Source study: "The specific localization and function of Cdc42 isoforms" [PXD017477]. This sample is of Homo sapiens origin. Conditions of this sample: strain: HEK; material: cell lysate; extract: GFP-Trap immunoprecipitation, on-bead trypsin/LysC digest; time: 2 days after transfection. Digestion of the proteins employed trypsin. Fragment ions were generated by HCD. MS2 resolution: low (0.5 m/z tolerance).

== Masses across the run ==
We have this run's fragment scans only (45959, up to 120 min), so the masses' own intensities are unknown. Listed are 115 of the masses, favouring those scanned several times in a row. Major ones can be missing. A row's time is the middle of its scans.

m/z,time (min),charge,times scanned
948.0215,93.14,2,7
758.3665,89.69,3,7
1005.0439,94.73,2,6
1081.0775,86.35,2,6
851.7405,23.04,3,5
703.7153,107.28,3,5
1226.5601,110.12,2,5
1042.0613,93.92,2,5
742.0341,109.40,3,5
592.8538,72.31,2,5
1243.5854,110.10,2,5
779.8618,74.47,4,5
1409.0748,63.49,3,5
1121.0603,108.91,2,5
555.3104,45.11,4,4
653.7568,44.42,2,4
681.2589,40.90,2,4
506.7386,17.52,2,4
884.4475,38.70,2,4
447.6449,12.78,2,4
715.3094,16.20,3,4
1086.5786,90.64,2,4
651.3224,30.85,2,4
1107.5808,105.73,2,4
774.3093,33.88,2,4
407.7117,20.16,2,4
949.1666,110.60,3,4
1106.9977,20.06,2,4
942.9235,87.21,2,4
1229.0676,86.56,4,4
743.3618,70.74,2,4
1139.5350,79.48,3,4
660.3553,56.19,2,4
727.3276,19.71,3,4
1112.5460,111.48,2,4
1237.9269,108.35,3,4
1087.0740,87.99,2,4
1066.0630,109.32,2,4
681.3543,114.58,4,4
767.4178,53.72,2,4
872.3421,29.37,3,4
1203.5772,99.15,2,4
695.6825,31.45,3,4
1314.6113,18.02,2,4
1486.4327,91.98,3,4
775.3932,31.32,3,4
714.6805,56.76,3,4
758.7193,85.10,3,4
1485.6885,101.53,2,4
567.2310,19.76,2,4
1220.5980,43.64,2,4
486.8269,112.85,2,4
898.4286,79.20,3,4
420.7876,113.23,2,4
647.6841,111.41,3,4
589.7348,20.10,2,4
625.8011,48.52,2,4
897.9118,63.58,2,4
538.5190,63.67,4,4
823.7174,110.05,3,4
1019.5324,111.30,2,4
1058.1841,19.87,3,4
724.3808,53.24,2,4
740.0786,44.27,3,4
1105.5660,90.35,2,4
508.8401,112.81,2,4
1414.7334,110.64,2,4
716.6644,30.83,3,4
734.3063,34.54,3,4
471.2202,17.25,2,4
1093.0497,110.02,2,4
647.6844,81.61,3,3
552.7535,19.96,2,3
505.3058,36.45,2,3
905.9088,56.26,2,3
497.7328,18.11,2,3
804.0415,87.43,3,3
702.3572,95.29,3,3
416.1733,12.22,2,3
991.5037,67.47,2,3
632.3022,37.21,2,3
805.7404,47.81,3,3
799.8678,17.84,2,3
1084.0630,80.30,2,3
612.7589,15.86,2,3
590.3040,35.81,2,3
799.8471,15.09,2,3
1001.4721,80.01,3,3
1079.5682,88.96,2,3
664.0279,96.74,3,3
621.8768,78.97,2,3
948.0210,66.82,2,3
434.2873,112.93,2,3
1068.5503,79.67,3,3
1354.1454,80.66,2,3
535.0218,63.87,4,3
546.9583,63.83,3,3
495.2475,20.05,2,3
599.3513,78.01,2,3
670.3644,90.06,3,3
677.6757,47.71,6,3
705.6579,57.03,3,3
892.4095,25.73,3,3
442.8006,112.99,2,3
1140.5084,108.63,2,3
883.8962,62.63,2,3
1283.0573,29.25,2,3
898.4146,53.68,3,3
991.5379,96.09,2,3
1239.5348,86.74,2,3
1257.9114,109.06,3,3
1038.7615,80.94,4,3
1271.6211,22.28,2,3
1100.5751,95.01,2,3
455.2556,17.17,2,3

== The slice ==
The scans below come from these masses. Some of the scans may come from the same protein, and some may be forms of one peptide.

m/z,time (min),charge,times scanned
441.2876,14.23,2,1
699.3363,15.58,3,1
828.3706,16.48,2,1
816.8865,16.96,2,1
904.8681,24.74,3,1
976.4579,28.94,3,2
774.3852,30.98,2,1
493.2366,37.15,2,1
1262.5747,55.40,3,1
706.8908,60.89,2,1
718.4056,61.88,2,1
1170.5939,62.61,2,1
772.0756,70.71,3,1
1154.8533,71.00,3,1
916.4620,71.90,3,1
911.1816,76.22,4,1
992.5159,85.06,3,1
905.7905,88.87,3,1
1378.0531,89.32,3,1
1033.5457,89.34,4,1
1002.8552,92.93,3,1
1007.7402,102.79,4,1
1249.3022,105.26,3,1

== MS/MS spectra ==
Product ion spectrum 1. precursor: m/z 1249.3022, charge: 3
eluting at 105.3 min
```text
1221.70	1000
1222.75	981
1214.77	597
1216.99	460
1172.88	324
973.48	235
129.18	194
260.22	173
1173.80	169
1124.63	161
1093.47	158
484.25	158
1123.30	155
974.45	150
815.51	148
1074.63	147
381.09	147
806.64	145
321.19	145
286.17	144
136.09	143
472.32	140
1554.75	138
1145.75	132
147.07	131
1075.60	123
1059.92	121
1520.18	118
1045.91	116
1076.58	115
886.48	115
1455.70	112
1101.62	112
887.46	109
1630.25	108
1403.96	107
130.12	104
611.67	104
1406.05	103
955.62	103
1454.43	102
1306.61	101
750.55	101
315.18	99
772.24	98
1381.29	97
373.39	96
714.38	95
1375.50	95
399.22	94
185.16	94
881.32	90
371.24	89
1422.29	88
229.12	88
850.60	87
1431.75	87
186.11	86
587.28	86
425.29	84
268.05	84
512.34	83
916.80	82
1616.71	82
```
Peaks accounted for:
147.07  y1
229.12  b2
260.22  y2
268.05  b3-H2O
286.17  b3
321.19  b6++
371.24  a4
373.39  y3
399.22  b4
472.32  y4
484.25  a5
512.34  b5
815.51  b15++
886.48  b8
916.80  b17++
973.48  b9
974.45  b9 isotope
1074.63  y20-H3PO4++
1123.30  b21++
1124.63  y10
1172.88  b22++
1216.99  prec-H3PO4+++
1221.70  y11
1616.71  y14
Possible identities:
1. EVGLLKDMSPLSETEMALGKDVT[+79.9663]PPPETEVVLIK [95%]

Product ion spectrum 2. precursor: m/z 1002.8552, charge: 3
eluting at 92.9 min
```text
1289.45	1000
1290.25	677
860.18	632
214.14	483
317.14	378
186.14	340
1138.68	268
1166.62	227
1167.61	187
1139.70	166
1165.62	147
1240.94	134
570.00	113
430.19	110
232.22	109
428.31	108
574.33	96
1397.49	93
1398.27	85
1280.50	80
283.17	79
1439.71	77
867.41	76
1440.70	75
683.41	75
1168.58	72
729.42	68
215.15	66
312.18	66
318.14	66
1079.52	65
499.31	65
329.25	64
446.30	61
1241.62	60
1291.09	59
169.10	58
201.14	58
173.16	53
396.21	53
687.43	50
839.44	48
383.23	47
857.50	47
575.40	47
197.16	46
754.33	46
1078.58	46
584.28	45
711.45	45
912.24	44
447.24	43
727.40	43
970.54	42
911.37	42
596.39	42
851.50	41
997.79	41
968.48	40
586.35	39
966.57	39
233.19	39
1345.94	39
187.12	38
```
Peaks accounted for:
186.14  a2
197.16  b2-NH3
201.14  y2-NH3
214.14  b2
317.14  b3
428.31  y4
430.19  b4
499.31  y5
570.00  y11++
683.41  y13++
711.45  y7-H2O
729.42  y7
839.44  y8-H2O
857.50  y8
860.18  y24+++
867.41  b8-NH3
970.54  y9
997.79  y19++
1138.68  y11
1165.62  b11-H2O
1166.62  b11-NH3
1167.61  b11-NH3 isotope
1240.94  y23++
1289.45  y24++
1345.94  y25++
1397.49  y26++
Possible identities:
1. NVCLPPEMEVALTEDQVPALKTEAPLAK [90%]

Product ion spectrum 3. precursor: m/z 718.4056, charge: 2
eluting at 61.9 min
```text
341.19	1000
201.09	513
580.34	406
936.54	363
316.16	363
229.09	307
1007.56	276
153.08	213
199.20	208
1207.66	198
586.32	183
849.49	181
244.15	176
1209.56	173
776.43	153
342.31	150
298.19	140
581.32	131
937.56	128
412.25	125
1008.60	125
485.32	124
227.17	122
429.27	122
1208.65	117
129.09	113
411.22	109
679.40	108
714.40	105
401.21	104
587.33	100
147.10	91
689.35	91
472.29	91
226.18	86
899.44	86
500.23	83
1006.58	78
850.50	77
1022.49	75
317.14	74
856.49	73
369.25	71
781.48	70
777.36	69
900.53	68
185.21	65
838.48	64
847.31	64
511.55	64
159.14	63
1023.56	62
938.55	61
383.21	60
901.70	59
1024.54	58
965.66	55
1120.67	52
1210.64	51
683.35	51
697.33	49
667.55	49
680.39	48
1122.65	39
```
Peaks accounted for:
129.09  y1-H2O
147.10  y1
201.09  a2
226.18  y2-H2O
227.17  y2-NH3
229.09  b2
244.15  y2
298.19  b3-H2O
316.16  b3
341.19  y3
401.21  a4
411.22  b4-H2O
412.25  y4
429.27  b4
472.29  a5
500.23  b5
580.34  y6
581.32  y6 isotope
679.40  y7
680.39  y7 isotope
838.48  b9-H2O
849.49  y9
850.50  y9 isotope
856.49  b9
936.54  y10
937.56  y10 isotope
1006.58  b11-H2O
1007.56  y11
1008.60  y11 isotope
1024.54  b11
1120.67  y12
1207.66  y13
1208.65  y13 isotope
Possible identities:
1. PMSLASGLVPAAPPK [99%]

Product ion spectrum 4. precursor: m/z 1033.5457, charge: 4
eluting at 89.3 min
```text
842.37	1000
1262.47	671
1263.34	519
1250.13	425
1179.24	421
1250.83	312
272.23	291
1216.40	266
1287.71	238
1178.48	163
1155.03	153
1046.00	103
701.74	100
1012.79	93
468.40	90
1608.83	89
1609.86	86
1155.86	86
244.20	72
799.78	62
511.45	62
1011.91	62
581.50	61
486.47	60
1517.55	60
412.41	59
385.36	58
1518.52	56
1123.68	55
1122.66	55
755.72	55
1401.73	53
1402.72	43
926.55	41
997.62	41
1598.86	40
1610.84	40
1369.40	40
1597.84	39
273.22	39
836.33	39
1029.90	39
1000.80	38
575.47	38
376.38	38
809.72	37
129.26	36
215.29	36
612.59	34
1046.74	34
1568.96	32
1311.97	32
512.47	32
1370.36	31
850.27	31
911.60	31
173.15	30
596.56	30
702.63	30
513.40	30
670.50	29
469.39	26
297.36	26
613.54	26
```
Peaks accounted for:
173.15  b2
244.20  a3
272.23  b3
376.38  y3
385.36  b4
468.40  b5-H2O
469.39  b5-H2O isotope
575.47  y5
581.50  b6-H2O
596.56  y10++
701.74  y12++
755.72  b15++
809.72  y22+++
850.27  y15++
997.62  b10
1000.80  y18++
1046.00  y29+++
1155.03  y32+++
1178.48  y33+++
1216.40  y34+++
1250.13  y35+++
1262.47  y23++
1287.71  y11-NH3 or y36+++
1311.97  y24++
1369.40  y25++
1401.73  y12
1402.72  y12 isotope
1517.55  y28++
1597.84  y14
1598.86  y14 isotope
1608.83  b16
1609.86  b16 isotope
Possible identities:
1. DGVLTLANNVTPAKDVPPLSETEATPVPIKDMEIAQTQK [99%]

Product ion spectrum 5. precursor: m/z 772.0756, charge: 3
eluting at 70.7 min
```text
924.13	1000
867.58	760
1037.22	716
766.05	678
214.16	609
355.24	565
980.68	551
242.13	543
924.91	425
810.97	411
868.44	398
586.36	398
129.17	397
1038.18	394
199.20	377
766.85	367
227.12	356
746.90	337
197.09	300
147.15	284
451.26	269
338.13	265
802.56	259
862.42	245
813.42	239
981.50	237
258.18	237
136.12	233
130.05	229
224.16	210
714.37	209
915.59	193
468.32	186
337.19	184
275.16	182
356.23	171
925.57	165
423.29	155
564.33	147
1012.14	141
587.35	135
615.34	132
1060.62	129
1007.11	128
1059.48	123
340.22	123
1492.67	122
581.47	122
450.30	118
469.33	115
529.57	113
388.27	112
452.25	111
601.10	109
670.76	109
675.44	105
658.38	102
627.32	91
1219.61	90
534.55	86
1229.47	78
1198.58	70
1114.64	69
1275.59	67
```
Peaks accounted for:
129.17  y1-H2O
147.15  y1
214.16  a2
224.16  b2-H2O
242.13  b2
258.18  y2-NH3
275.16  y2
337.19  b3-H2O
338.13  b3-NH3
355.24  b3
356.23  b3 isotope
388.27  y3
450.30  b4-H2O
451.26  b4-NH3
452.25  b4-NH3 isotope
468.32  b4
564.33  b5-NH3
581.47  b5
746.90  y13++
766.05  prec-H2O+++
810.97  y14++
867.58  y15++
924.13  y16++
980.68  y17++
1037.22  y18++
1059.48  y9
1275.59  y11
1492.67  y13
Possible identities:
1. QLLILLQNCTDEGEREAIQK [90%]

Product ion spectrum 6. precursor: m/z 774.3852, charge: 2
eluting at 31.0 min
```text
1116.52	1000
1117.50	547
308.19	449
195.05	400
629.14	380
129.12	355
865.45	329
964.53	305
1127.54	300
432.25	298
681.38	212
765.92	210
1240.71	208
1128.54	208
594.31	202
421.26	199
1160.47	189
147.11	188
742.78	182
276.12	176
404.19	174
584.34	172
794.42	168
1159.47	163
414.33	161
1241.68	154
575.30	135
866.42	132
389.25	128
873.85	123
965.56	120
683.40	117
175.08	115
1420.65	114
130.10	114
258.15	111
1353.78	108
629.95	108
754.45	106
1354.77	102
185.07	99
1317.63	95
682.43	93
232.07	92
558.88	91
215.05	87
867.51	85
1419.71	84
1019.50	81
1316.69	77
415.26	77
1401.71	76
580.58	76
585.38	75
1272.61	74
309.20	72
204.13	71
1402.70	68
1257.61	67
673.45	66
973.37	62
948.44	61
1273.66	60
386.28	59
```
Peaks accounted for:
129.12  y1-H2O
147.11  y1
204.13  a2
215.05  b2-NH3
232.07  b2
258.15  y2-H2O
276.12  y2
389.25  y3
404.19  a4
414.33  b4-H2O
432.25  b4
558.88  y10++
575.30  y5
673.45  y6-NH3
948.44  y8
973.37  b9
1019.50  y9
1116.52  y10
1117.50  y10 isotope
1159.47  b11
1272.61  b12
1273.66  b12 isotope
1316.69  y12
1419.71  y13
Possible identities:
1. KCSLPAEEDSVLEK [90%]

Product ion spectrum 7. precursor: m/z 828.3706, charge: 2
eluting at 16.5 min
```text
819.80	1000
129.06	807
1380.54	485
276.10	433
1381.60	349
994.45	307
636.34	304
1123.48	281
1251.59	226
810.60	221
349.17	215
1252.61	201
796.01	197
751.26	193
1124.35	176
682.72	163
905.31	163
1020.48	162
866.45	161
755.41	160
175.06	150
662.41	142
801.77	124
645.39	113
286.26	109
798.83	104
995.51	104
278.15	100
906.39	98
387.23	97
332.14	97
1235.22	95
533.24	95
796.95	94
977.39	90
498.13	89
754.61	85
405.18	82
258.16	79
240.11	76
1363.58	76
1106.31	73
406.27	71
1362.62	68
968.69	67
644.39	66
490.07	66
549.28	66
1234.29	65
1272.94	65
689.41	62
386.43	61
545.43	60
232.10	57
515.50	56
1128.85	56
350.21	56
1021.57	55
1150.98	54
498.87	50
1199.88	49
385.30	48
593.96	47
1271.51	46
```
Peaks accounted for:
175.06  y1
258.16  b2-H2O
276.10  b2
278.15  y2
332.14  y3-NH3
349.17  y3
350.21  y3 isotope
387.23  b3-H2O
405.18  b3
498.13  y9++
533.24  b4
549.28  y5
636.34  y6
644.39  b5-H2O
645.39  b5-NH3
662.41  b5
751.26  y7
819.80  prec-H2O++
866.45  y8
905.31  b7
906.39  b7 isotope
977.39  y9-NH3
994.45  y9
995.51  y9 isotope
1020.48  b8
1021.57  b8 isotope
1106.31  y10-NH3
1123.48  y10
1124.35  y10 isotope
1251.59  y11
1252.61  y11 isotope
1362.62  y12-H2O
1363.58  y12-NH3
1380.54  y12
1381.60  y12 isotope
Possible identities:
1. FKEQEQDDSTVACR [90%]

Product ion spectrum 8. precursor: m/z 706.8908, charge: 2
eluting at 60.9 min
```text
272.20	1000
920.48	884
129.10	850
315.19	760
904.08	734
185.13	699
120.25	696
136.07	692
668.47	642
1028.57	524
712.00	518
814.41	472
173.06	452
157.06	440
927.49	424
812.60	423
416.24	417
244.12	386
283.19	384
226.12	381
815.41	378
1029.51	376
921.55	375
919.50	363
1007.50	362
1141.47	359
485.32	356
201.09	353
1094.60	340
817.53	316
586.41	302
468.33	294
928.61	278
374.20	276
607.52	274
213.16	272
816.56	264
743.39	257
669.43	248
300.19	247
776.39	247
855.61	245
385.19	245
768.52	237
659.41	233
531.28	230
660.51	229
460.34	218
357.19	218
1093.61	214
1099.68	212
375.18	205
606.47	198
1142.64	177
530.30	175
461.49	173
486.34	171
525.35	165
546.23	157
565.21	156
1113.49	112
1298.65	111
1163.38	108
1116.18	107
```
Against scan 4, this peptide measures about 2718.39 Da lighter. Shared peaks include scan 4's b2, b3 and b4.
Peaks accounted for:
129.10  y1-H2O
173.06  b2
244.12  a3
272.20  b3
315.19  y3
357.19  a4
385.19  b4
416.24  y4
468.33  b5-H2O
743.39  y7
814.41  y8
927.49  y9
928.61  y9 isotope
1028.57  y10
1029.51  y10 isotope
1141.47  y11
1142.64  y11 isotope
Possible identities:
1. DGVLTLANNVTPAK [99%]

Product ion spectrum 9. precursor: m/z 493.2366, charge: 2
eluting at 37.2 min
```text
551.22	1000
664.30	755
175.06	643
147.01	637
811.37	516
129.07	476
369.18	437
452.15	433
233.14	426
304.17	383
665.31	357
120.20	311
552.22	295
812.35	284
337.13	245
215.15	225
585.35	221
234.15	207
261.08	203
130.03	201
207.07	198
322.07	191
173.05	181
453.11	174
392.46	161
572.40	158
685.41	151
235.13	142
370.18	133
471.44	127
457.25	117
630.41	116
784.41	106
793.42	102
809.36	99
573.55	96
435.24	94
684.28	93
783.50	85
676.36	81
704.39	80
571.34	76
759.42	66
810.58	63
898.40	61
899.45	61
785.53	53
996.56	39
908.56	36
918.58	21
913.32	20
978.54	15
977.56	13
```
Peaks accounted for:
120.20  imm. F
129.07  y1-H2O
147.01  a2 or y1
175.06  b2
234.15  y2
304.17  b3-H2O
322.07  b3
337.13  y3
435.24  b4
452.15  y4
453.11  y4 isotope
551.22  y5
552.22  y5 isotope
664.30  y6
665.31  y6 isotope
793.42  y7-H2O
811.37  y7
812.35  y7 isotope
898.40  y8
Possible identities:
1. SSFLVDCSK [90%]

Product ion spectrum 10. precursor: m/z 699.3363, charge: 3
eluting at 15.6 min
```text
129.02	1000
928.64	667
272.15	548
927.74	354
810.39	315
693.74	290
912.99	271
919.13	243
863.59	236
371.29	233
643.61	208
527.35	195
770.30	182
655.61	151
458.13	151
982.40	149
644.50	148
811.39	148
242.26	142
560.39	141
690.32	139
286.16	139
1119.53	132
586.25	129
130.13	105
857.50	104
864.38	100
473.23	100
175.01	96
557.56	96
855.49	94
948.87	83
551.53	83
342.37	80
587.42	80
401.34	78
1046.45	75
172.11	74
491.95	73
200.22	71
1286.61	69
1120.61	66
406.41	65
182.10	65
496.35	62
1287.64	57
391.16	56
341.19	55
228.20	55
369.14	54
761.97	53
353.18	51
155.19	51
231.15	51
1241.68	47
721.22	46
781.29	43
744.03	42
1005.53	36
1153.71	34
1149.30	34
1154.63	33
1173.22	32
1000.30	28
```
Peaks accounted for:
175.01  y1
242.26  b2
272.15  y2
353.18  b3-H2O
371.29  b3
401.34  y3
458.13  y4
491.95  y9++
560.39  y10++
586.25  y5
643.61  b10++
770.30  y13++
810.39  y7
811.39  y7 isotope
863.59  y14++
912.99  b15++
919.13  y15-H2O++
927.74  y15++
982.40  y9
1119.53  y10
1120.61  y10 isotope
1286.61  b10
1287.64  b10 isotope
Possible identities:
1. IKEWYEKHGN[+0.9840]SHQGEPR [60%]
2. IKEWYEKHGNSHQ[+0.9840]GEPR [40%]
The doubt is over which residue is modified.

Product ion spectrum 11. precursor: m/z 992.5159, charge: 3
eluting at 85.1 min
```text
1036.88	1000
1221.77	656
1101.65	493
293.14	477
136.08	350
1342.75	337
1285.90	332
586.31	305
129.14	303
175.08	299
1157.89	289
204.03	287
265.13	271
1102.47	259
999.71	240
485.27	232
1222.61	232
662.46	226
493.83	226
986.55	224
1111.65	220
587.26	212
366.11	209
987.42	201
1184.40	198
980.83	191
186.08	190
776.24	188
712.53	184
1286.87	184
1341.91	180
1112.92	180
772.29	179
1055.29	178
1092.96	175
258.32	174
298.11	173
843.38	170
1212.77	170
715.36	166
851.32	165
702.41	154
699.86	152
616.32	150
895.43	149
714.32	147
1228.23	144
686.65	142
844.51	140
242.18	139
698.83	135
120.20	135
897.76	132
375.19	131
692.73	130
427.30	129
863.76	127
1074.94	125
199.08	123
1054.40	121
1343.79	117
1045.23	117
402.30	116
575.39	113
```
Peaks accounted for:
136.08  imm. Y
175.08  y1
265.13  a2
293.14  b2
375.19  y3
485.27  y4-H2O
493.83  y8++
616.32  y5
662.46  b5
772.29  y20+++
863.76  y14++
895.43  y23+++
986.55  y8
1036.88  y18++
1101.65  y9
1102.47  y9 isotope
1157.89  y20++
1212.77  y21-H2O++
1221.77  y21++
1228.23  b21-H2O++
1285.90  y22++
1343.79  y11
Possible identities:
1. YELQQLEGSSDRILELDQELIKAER [99%]

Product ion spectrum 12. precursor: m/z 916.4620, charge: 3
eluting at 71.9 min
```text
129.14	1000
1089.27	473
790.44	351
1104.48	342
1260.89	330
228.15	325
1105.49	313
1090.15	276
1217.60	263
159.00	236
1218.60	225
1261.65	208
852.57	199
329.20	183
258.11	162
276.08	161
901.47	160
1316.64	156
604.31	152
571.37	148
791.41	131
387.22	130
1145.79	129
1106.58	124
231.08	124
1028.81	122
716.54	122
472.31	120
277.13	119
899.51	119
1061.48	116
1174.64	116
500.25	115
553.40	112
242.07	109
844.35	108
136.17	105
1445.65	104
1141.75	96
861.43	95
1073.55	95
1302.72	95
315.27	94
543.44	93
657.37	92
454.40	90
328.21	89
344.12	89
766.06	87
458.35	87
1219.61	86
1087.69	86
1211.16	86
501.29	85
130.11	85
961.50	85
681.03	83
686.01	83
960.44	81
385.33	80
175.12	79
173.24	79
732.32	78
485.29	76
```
Peaks accounted for:
129.14  y1-H2O
136.17  imm. Y
159.00  imm. W
228.15  b2
258.11  y2-H2O
276.08  y2
329.20  b3
387.22  y3-H2O
458.35  b4
571.37  b5
604.31  y5
716.54  b12++
766.06  b13++
790.44  y7
791.41  y7 isotope
844.35  y14++
1061.48  b9
1089.27  y18++
1104.48  y9
1145.79  y19++
1174.64  b10
1217.60  y10
1218.60  y10 isotope
1260.89  y21++
1302.72  b11
1316.64  y11
1445.65  y12
Possible identities:
1. VKTELPDDYIQEVIWQGEAKEEK [99%]

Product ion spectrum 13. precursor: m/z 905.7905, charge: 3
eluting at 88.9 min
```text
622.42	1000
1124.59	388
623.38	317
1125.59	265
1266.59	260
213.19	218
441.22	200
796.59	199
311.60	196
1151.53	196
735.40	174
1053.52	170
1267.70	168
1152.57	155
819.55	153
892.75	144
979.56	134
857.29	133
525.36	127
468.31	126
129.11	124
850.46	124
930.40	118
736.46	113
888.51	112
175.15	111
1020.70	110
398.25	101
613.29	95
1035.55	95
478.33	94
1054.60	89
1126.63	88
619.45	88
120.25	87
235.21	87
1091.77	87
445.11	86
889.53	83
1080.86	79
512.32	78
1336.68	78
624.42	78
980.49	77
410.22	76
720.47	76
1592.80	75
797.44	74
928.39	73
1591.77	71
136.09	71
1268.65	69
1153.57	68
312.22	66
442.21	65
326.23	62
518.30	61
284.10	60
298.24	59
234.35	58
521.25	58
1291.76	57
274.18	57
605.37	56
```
Peaks accounted for:
120.25  imm. F
136.09  imm. Y
175.15  y1
311.60  y6++
410.22  b7++
468.31  y4
525.36  y5
605.37  y6-NH3
619.45  b5
622.42  y6
623.38  y6 isotope
720.47  b6
735.40  y7
796.59  y15++
819.55  b7
850.46  y8
888.51  b8-H2O
979.56  y9
980.49  y9 isotope
1035.55  b9-H2O
1053.52  b9
1054.60  b9 isotope
1124.59  b10 or b21++
1151.53  y11
1152.57  y11 isotope
1266.59  y12
1267.70  y12 isotope
1336.68  b12
1591.77  y15
1592.80  y15 isotope
Possible identities:
1. KYVDLTVSFAPDIDGDEDLPGPPVR [99%]

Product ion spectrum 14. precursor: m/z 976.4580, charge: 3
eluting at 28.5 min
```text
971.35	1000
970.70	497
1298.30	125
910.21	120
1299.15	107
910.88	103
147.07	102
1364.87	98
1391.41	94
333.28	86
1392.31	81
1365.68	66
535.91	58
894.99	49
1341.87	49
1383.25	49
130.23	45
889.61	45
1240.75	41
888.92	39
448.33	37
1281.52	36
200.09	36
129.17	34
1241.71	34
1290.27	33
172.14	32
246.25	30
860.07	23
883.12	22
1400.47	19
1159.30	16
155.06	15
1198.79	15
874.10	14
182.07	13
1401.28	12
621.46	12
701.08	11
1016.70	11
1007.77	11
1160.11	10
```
Peaks accounted for: no assignments
Possible identities: unknown

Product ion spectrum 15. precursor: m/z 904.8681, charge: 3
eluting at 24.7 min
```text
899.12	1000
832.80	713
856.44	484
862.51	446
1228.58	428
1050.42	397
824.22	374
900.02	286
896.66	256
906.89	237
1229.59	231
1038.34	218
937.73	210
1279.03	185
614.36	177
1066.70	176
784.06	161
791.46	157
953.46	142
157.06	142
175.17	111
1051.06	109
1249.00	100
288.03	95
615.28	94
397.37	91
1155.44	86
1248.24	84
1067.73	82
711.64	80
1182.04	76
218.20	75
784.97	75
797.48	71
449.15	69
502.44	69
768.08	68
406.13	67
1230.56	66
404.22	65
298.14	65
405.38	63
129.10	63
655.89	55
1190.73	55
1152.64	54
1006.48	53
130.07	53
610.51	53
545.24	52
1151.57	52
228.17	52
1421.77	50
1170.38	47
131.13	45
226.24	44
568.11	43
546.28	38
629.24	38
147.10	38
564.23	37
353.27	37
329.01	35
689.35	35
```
Peaks accounted for:
147.10  y1
218.20  y2
226.24  a2
404.22  y4
610.51  b12++
614.36  y6
615.28  y6 isotope
791.46  b8-H2O
824.22  b16++
832.80  b24+++
856.44  b25+++
899.12  prec-H2O+++
937.73  b18++
1050.42  b20++
1066.70  y10
1067.73  y10 isotope
1155.44  b22++
1190.73  b23++
1248.24  b24++
1279.03  y25++
Possible identities:
1. RPAVASARPSILPSKDVKPKPIADAK [98%]

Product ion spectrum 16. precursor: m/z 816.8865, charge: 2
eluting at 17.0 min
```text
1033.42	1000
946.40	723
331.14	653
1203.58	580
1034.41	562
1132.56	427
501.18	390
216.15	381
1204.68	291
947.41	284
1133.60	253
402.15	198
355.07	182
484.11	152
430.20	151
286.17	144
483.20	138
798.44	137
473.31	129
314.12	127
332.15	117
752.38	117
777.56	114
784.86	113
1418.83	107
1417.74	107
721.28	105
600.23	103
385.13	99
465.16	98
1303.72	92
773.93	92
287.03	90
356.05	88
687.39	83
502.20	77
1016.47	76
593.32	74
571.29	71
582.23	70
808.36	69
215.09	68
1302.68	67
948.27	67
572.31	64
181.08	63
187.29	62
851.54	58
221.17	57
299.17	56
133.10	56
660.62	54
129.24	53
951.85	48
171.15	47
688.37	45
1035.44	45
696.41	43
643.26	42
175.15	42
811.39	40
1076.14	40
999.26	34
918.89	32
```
Peaks accounted for:
129.24  y1-H2O
216.15  b2
314.12  b3-NH3
331.14  b3
402.15  a4
430.20  b4
465.16  y4
473.31  a5
483.20  b5-H2O
484.11  b5-NH3
501.18  b5
502.20  b5 isotope
582.23  b6-H2O
593.32  y5
600.23  b6
687.39  b7
688.37  b7 isotope
721.28  y6
946.40  y8
947.41  y8 isotope
1016.47  y9-NH3
1033.42  y9
1034.41  y9 isotope
1132.56  y10
1133.60  y10 isotope
1203.58  y11
1204.68  y11 isotope
1302.68  y12
1417.74  y13
1418.83  y13 isotope
Possible identities:
1. SQDVAVSPQQQQCSK [90%]

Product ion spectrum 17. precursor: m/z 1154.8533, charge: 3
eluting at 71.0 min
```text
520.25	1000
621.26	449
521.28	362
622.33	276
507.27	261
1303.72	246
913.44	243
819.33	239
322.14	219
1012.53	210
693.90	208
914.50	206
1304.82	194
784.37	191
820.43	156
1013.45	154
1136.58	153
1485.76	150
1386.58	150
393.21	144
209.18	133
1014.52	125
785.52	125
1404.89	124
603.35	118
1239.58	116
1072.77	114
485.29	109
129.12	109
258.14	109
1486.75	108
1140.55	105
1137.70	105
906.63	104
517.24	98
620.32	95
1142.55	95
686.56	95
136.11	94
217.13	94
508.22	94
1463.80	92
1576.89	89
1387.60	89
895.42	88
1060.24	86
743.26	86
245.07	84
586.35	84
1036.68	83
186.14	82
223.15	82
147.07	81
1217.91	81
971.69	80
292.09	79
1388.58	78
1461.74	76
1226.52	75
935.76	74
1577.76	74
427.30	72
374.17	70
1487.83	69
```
Peaks accounted for:
129.12  y1-H2O
136.11  imm. Y
147.07  y1
209.18  b2
258.14  y2-H2O
322.14  b3
393.21  b4
507.27  b5
508.22  b5 isotope
520.25  y4
521.28  y4 isotope
586.35  b6-H2O
603.35  y5-H2O
620.32  b13++
621.26  y5
693.90  b14++
743.26  b15++
784.37  y6
785.52  y6 isotope
819.33  b9
820.43  b9 isotope
895.42  y7-H2O
913.44  y7
1012.53  y8
1013.45  y8 isotope
1136.58  b12
1137.70  b12 isotope
1140.55  y9
1226.52  b24++
1239.58  b13
1303.72  y10
1304.82  y10 isotope
1386.58  b14 or y25++
1461.74  y12
1485.76  b15
1486.75  b15 isotope
Possible identities:
1. AHIANPSGASTECFVTDNADGTYQVEYTPFEK [90%]

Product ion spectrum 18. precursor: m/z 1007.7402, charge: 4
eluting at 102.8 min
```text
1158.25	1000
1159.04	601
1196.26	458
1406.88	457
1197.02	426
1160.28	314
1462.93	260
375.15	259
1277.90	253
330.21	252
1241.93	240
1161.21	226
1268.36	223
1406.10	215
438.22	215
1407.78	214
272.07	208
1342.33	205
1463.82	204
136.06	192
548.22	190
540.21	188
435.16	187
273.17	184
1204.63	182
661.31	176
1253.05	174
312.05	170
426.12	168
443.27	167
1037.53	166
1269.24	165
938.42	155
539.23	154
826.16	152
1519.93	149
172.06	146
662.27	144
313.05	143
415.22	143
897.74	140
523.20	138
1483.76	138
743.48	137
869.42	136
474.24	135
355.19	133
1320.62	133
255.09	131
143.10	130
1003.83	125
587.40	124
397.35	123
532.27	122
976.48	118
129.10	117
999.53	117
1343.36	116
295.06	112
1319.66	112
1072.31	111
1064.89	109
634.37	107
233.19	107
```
Peaks accounted for:
129.10  y1-H2O
136.06  imm. Y
172.06  b2
255.09  b3-H2O
330.21  b4
415.22  a5
438.22  y3
443.27  b5
539.23  b6-H2O
540.21  b6-NH3
1158.25  y29+++
1196.26  y30+++
1241.93  y20++
1268.36  y21-H2O++
1406.10  y23++
1462.93  y24++
Possible identities:
1. NGTGINPYCALIEEAYGLDKIEFLQSHENQEIYQK [90%]

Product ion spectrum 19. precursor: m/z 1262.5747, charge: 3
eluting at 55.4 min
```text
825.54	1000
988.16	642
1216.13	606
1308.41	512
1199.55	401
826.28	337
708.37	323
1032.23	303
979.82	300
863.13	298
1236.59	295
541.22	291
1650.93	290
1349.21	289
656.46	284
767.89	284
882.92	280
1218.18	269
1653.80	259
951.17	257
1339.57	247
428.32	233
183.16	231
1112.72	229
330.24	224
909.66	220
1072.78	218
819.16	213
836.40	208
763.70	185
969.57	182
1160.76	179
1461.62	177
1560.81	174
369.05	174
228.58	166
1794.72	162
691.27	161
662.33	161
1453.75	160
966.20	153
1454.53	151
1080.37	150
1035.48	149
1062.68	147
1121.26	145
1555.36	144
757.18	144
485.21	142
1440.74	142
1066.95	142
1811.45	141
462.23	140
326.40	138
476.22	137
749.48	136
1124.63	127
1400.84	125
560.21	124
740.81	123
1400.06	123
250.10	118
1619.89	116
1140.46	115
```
Peaks accounted for:
428.32  b4
656.46  b6
662.33  b13++
691.27  y7-NH3
708.37  y7
825.54  y15++
836.40  y8
863.13  b17++
882.92  y16++
988.16  y18++
1066.95  y20++
1124.63  y21++
1236.59  b12
1440.74  y28++
1653.80  b16
1811.45  b35-H2O++
Possible identities:
1. RGDVIDYSSSGVSTNDASPLDPITEEDEKSDQSGSK [90%]

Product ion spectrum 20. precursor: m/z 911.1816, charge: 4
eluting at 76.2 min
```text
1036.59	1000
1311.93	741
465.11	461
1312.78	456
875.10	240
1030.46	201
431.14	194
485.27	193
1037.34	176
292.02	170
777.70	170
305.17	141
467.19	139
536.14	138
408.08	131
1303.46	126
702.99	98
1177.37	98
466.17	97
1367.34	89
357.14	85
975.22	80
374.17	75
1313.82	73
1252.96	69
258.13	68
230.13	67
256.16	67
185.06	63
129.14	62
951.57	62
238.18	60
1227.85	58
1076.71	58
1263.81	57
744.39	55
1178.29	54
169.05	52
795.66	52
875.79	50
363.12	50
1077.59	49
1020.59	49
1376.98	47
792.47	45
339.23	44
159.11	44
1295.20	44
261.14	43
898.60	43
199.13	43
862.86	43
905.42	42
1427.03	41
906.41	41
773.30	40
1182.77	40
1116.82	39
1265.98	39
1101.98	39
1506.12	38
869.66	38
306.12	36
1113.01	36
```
Peaks accounted for:
129.14  y1-H2O
261.14  y2
305.17  b2
408.08  b3
465.11  b4
466.17  b4 isotope
536.14  b5
744.39  y12++
773.30  b8-H2O
875.10  y23+++
975.22  y26+++
1036.59  y28+++
1177.37  y20++
1227.85  y21++
1311.93  y23++
Possible identities:
1. [+42.0106]-MMCGAPSATQPATAETQHIADQVRSQLEEKENK [90%]

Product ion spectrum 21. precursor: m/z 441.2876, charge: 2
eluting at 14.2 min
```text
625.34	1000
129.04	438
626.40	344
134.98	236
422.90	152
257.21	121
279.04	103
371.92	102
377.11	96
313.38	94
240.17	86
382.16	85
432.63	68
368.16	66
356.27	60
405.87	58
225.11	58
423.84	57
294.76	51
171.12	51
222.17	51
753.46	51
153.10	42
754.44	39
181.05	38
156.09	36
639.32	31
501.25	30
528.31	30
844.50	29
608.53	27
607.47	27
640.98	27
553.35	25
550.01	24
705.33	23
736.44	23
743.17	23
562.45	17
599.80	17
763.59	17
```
Peaks accounted for:
129.04  y1-H2O
240.17  b2-NH3
257.21  b2
313.38  y5++
377.11  y6++
382.16  y3-H2O
528.31  y4
625.34  y5
626.40  y5 isotope
736.44  y6-NH3
753.46  y6
Possible identities:
1. KKPQRPK [98%]

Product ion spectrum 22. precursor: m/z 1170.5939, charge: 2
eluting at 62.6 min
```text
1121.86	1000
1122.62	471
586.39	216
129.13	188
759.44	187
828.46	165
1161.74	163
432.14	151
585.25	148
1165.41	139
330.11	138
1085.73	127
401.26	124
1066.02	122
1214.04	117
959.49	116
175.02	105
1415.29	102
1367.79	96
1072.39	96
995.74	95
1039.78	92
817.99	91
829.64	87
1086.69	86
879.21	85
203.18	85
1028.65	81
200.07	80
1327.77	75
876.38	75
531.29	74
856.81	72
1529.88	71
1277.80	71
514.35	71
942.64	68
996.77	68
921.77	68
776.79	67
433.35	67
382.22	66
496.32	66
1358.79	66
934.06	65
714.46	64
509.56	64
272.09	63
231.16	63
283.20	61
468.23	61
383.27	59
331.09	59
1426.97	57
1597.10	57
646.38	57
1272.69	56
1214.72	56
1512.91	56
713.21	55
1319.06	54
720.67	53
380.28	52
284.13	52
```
Peaks accounted for:
129.13  y1-H2O
200.07  y2-H2O
203.18  a2
231.16  b2
330.11  b3
401.26  b4
432.14  y4
496.32  b5-H2O
531.29  y5
585.25  b6
646.38  y6
759.44  y7
828.46  b8
829.64  b8 isotope
921.77  y17-H3PO4++
942.64  b9-NH3
959.49  b9
1085.73  y10
1086.69  y10 isotope
1121.86  prec-H3PO4++
1161.74  prec-H2O++
1512.91  y13
1529.88  y14-H3PO4
Possible identities:
1. TEVALAKDMES[+79.9663]PTKLDVTLAK [95%]

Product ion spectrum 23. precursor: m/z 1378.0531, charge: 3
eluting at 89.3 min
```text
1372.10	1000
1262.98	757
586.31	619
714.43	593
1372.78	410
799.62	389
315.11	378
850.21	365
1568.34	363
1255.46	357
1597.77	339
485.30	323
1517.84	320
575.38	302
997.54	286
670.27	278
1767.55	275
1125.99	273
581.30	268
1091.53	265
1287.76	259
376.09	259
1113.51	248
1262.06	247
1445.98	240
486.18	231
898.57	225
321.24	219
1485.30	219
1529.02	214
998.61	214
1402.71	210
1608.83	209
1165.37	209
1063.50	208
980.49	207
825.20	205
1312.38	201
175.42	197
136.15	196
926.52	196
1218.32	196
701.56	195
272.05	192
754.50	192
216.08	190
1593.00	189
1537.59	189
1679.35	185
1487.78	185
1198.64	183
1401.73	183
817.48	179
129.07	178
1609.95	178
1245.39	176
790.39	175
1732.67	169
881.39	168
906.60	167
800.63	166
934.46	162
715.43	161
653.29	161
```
Peaks accounted for: no assignments
Possible identities: no peptide assigned

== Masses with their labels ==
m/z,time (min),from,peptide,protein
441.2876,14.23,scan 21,KKPQRPK,EXOC4
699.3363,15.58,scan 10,IKEWYEKHGN[+0.9840]SHQGEPR (site uncertain),"KRT10 (or a close relative), a contaminant"
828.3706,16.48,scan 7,FKEQEQDDSTVACR,KDM3B
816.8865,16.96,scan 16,SQDVAVSPQQQQCSK,EDC3
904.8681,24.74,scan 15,RPAVASARPSILPSKDVKPKPIADAK,MAP4
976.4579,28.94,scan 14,unknown,-
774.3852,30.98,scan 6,KCSLPAEEDSVLEK,MAP4
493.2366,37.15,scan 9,SSFLVDCSK,FLNB
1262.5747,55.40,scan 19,RGDVIDYSSSGVSTNDASPLDPITEEDEKSDQSGSK,KIDINS220
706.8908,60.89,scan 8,DGVLTLANNVTPAK,MAP4
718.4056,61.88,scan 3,PMSLASGLVPAAPPK,MAP4
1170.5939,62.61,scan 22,TEVALAKDMES[+79.9663]PTKLDVTLAK,MAP4
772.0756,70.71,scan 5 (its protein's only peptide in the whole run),QLLILLQNCTDEGEREAIQK,POP5 (rests on one peptide)
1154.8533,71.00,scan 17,AHIANPSGASTECFVTDNADGTYQVEYTPFEK,FLNB
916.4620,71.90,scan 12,VKTELPDDYIQEVIWQGEAKEEK,ZNF618
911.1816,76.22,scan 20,[+42.0106]-MMCGAPSATQPATAETQHIADQVRSQLEEKENK,CSTB
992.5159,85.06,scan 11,YELQQLEGSSDRILELDQELIKAER,RAD50
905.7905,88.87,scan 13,KYVDLTVSFAPDIDGDEDLPGPPVR,UBA6
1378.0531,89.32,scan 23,unknown,-
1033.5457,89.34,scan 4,DGVLTLANNVTPAKDVPPLSETEATPVPIKDMEIAQTQK,MAP4
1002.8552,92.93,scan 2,NVCLPPEMEVALTEDQVPALKTEAPLAK,MAP4
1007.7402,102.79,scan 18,NGTGINPYCALIEEAYGLDKIEFLQSHENQEIYQK,KPNA1
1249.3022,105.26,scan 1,EVGLLKDMSPLSETEMALGKDVT[+79.9663]PPPETEVVLIK,MAP4

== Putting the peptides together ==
- Scans 1, 2, 3, 4, 6, 8, 15 and 22: 8 peptides of Microtubule-associated protein 4 (MAP4, P27816). These scans cover residues 270-290, 499-599, 634-647 and 740-780 of its 1152 residues.
- Scans 9 and 17: 2 peptides of Filamin-B (FLNB, O75369). These scans cover residues 1268-1299 and 2531-2539 of its 2602 residues.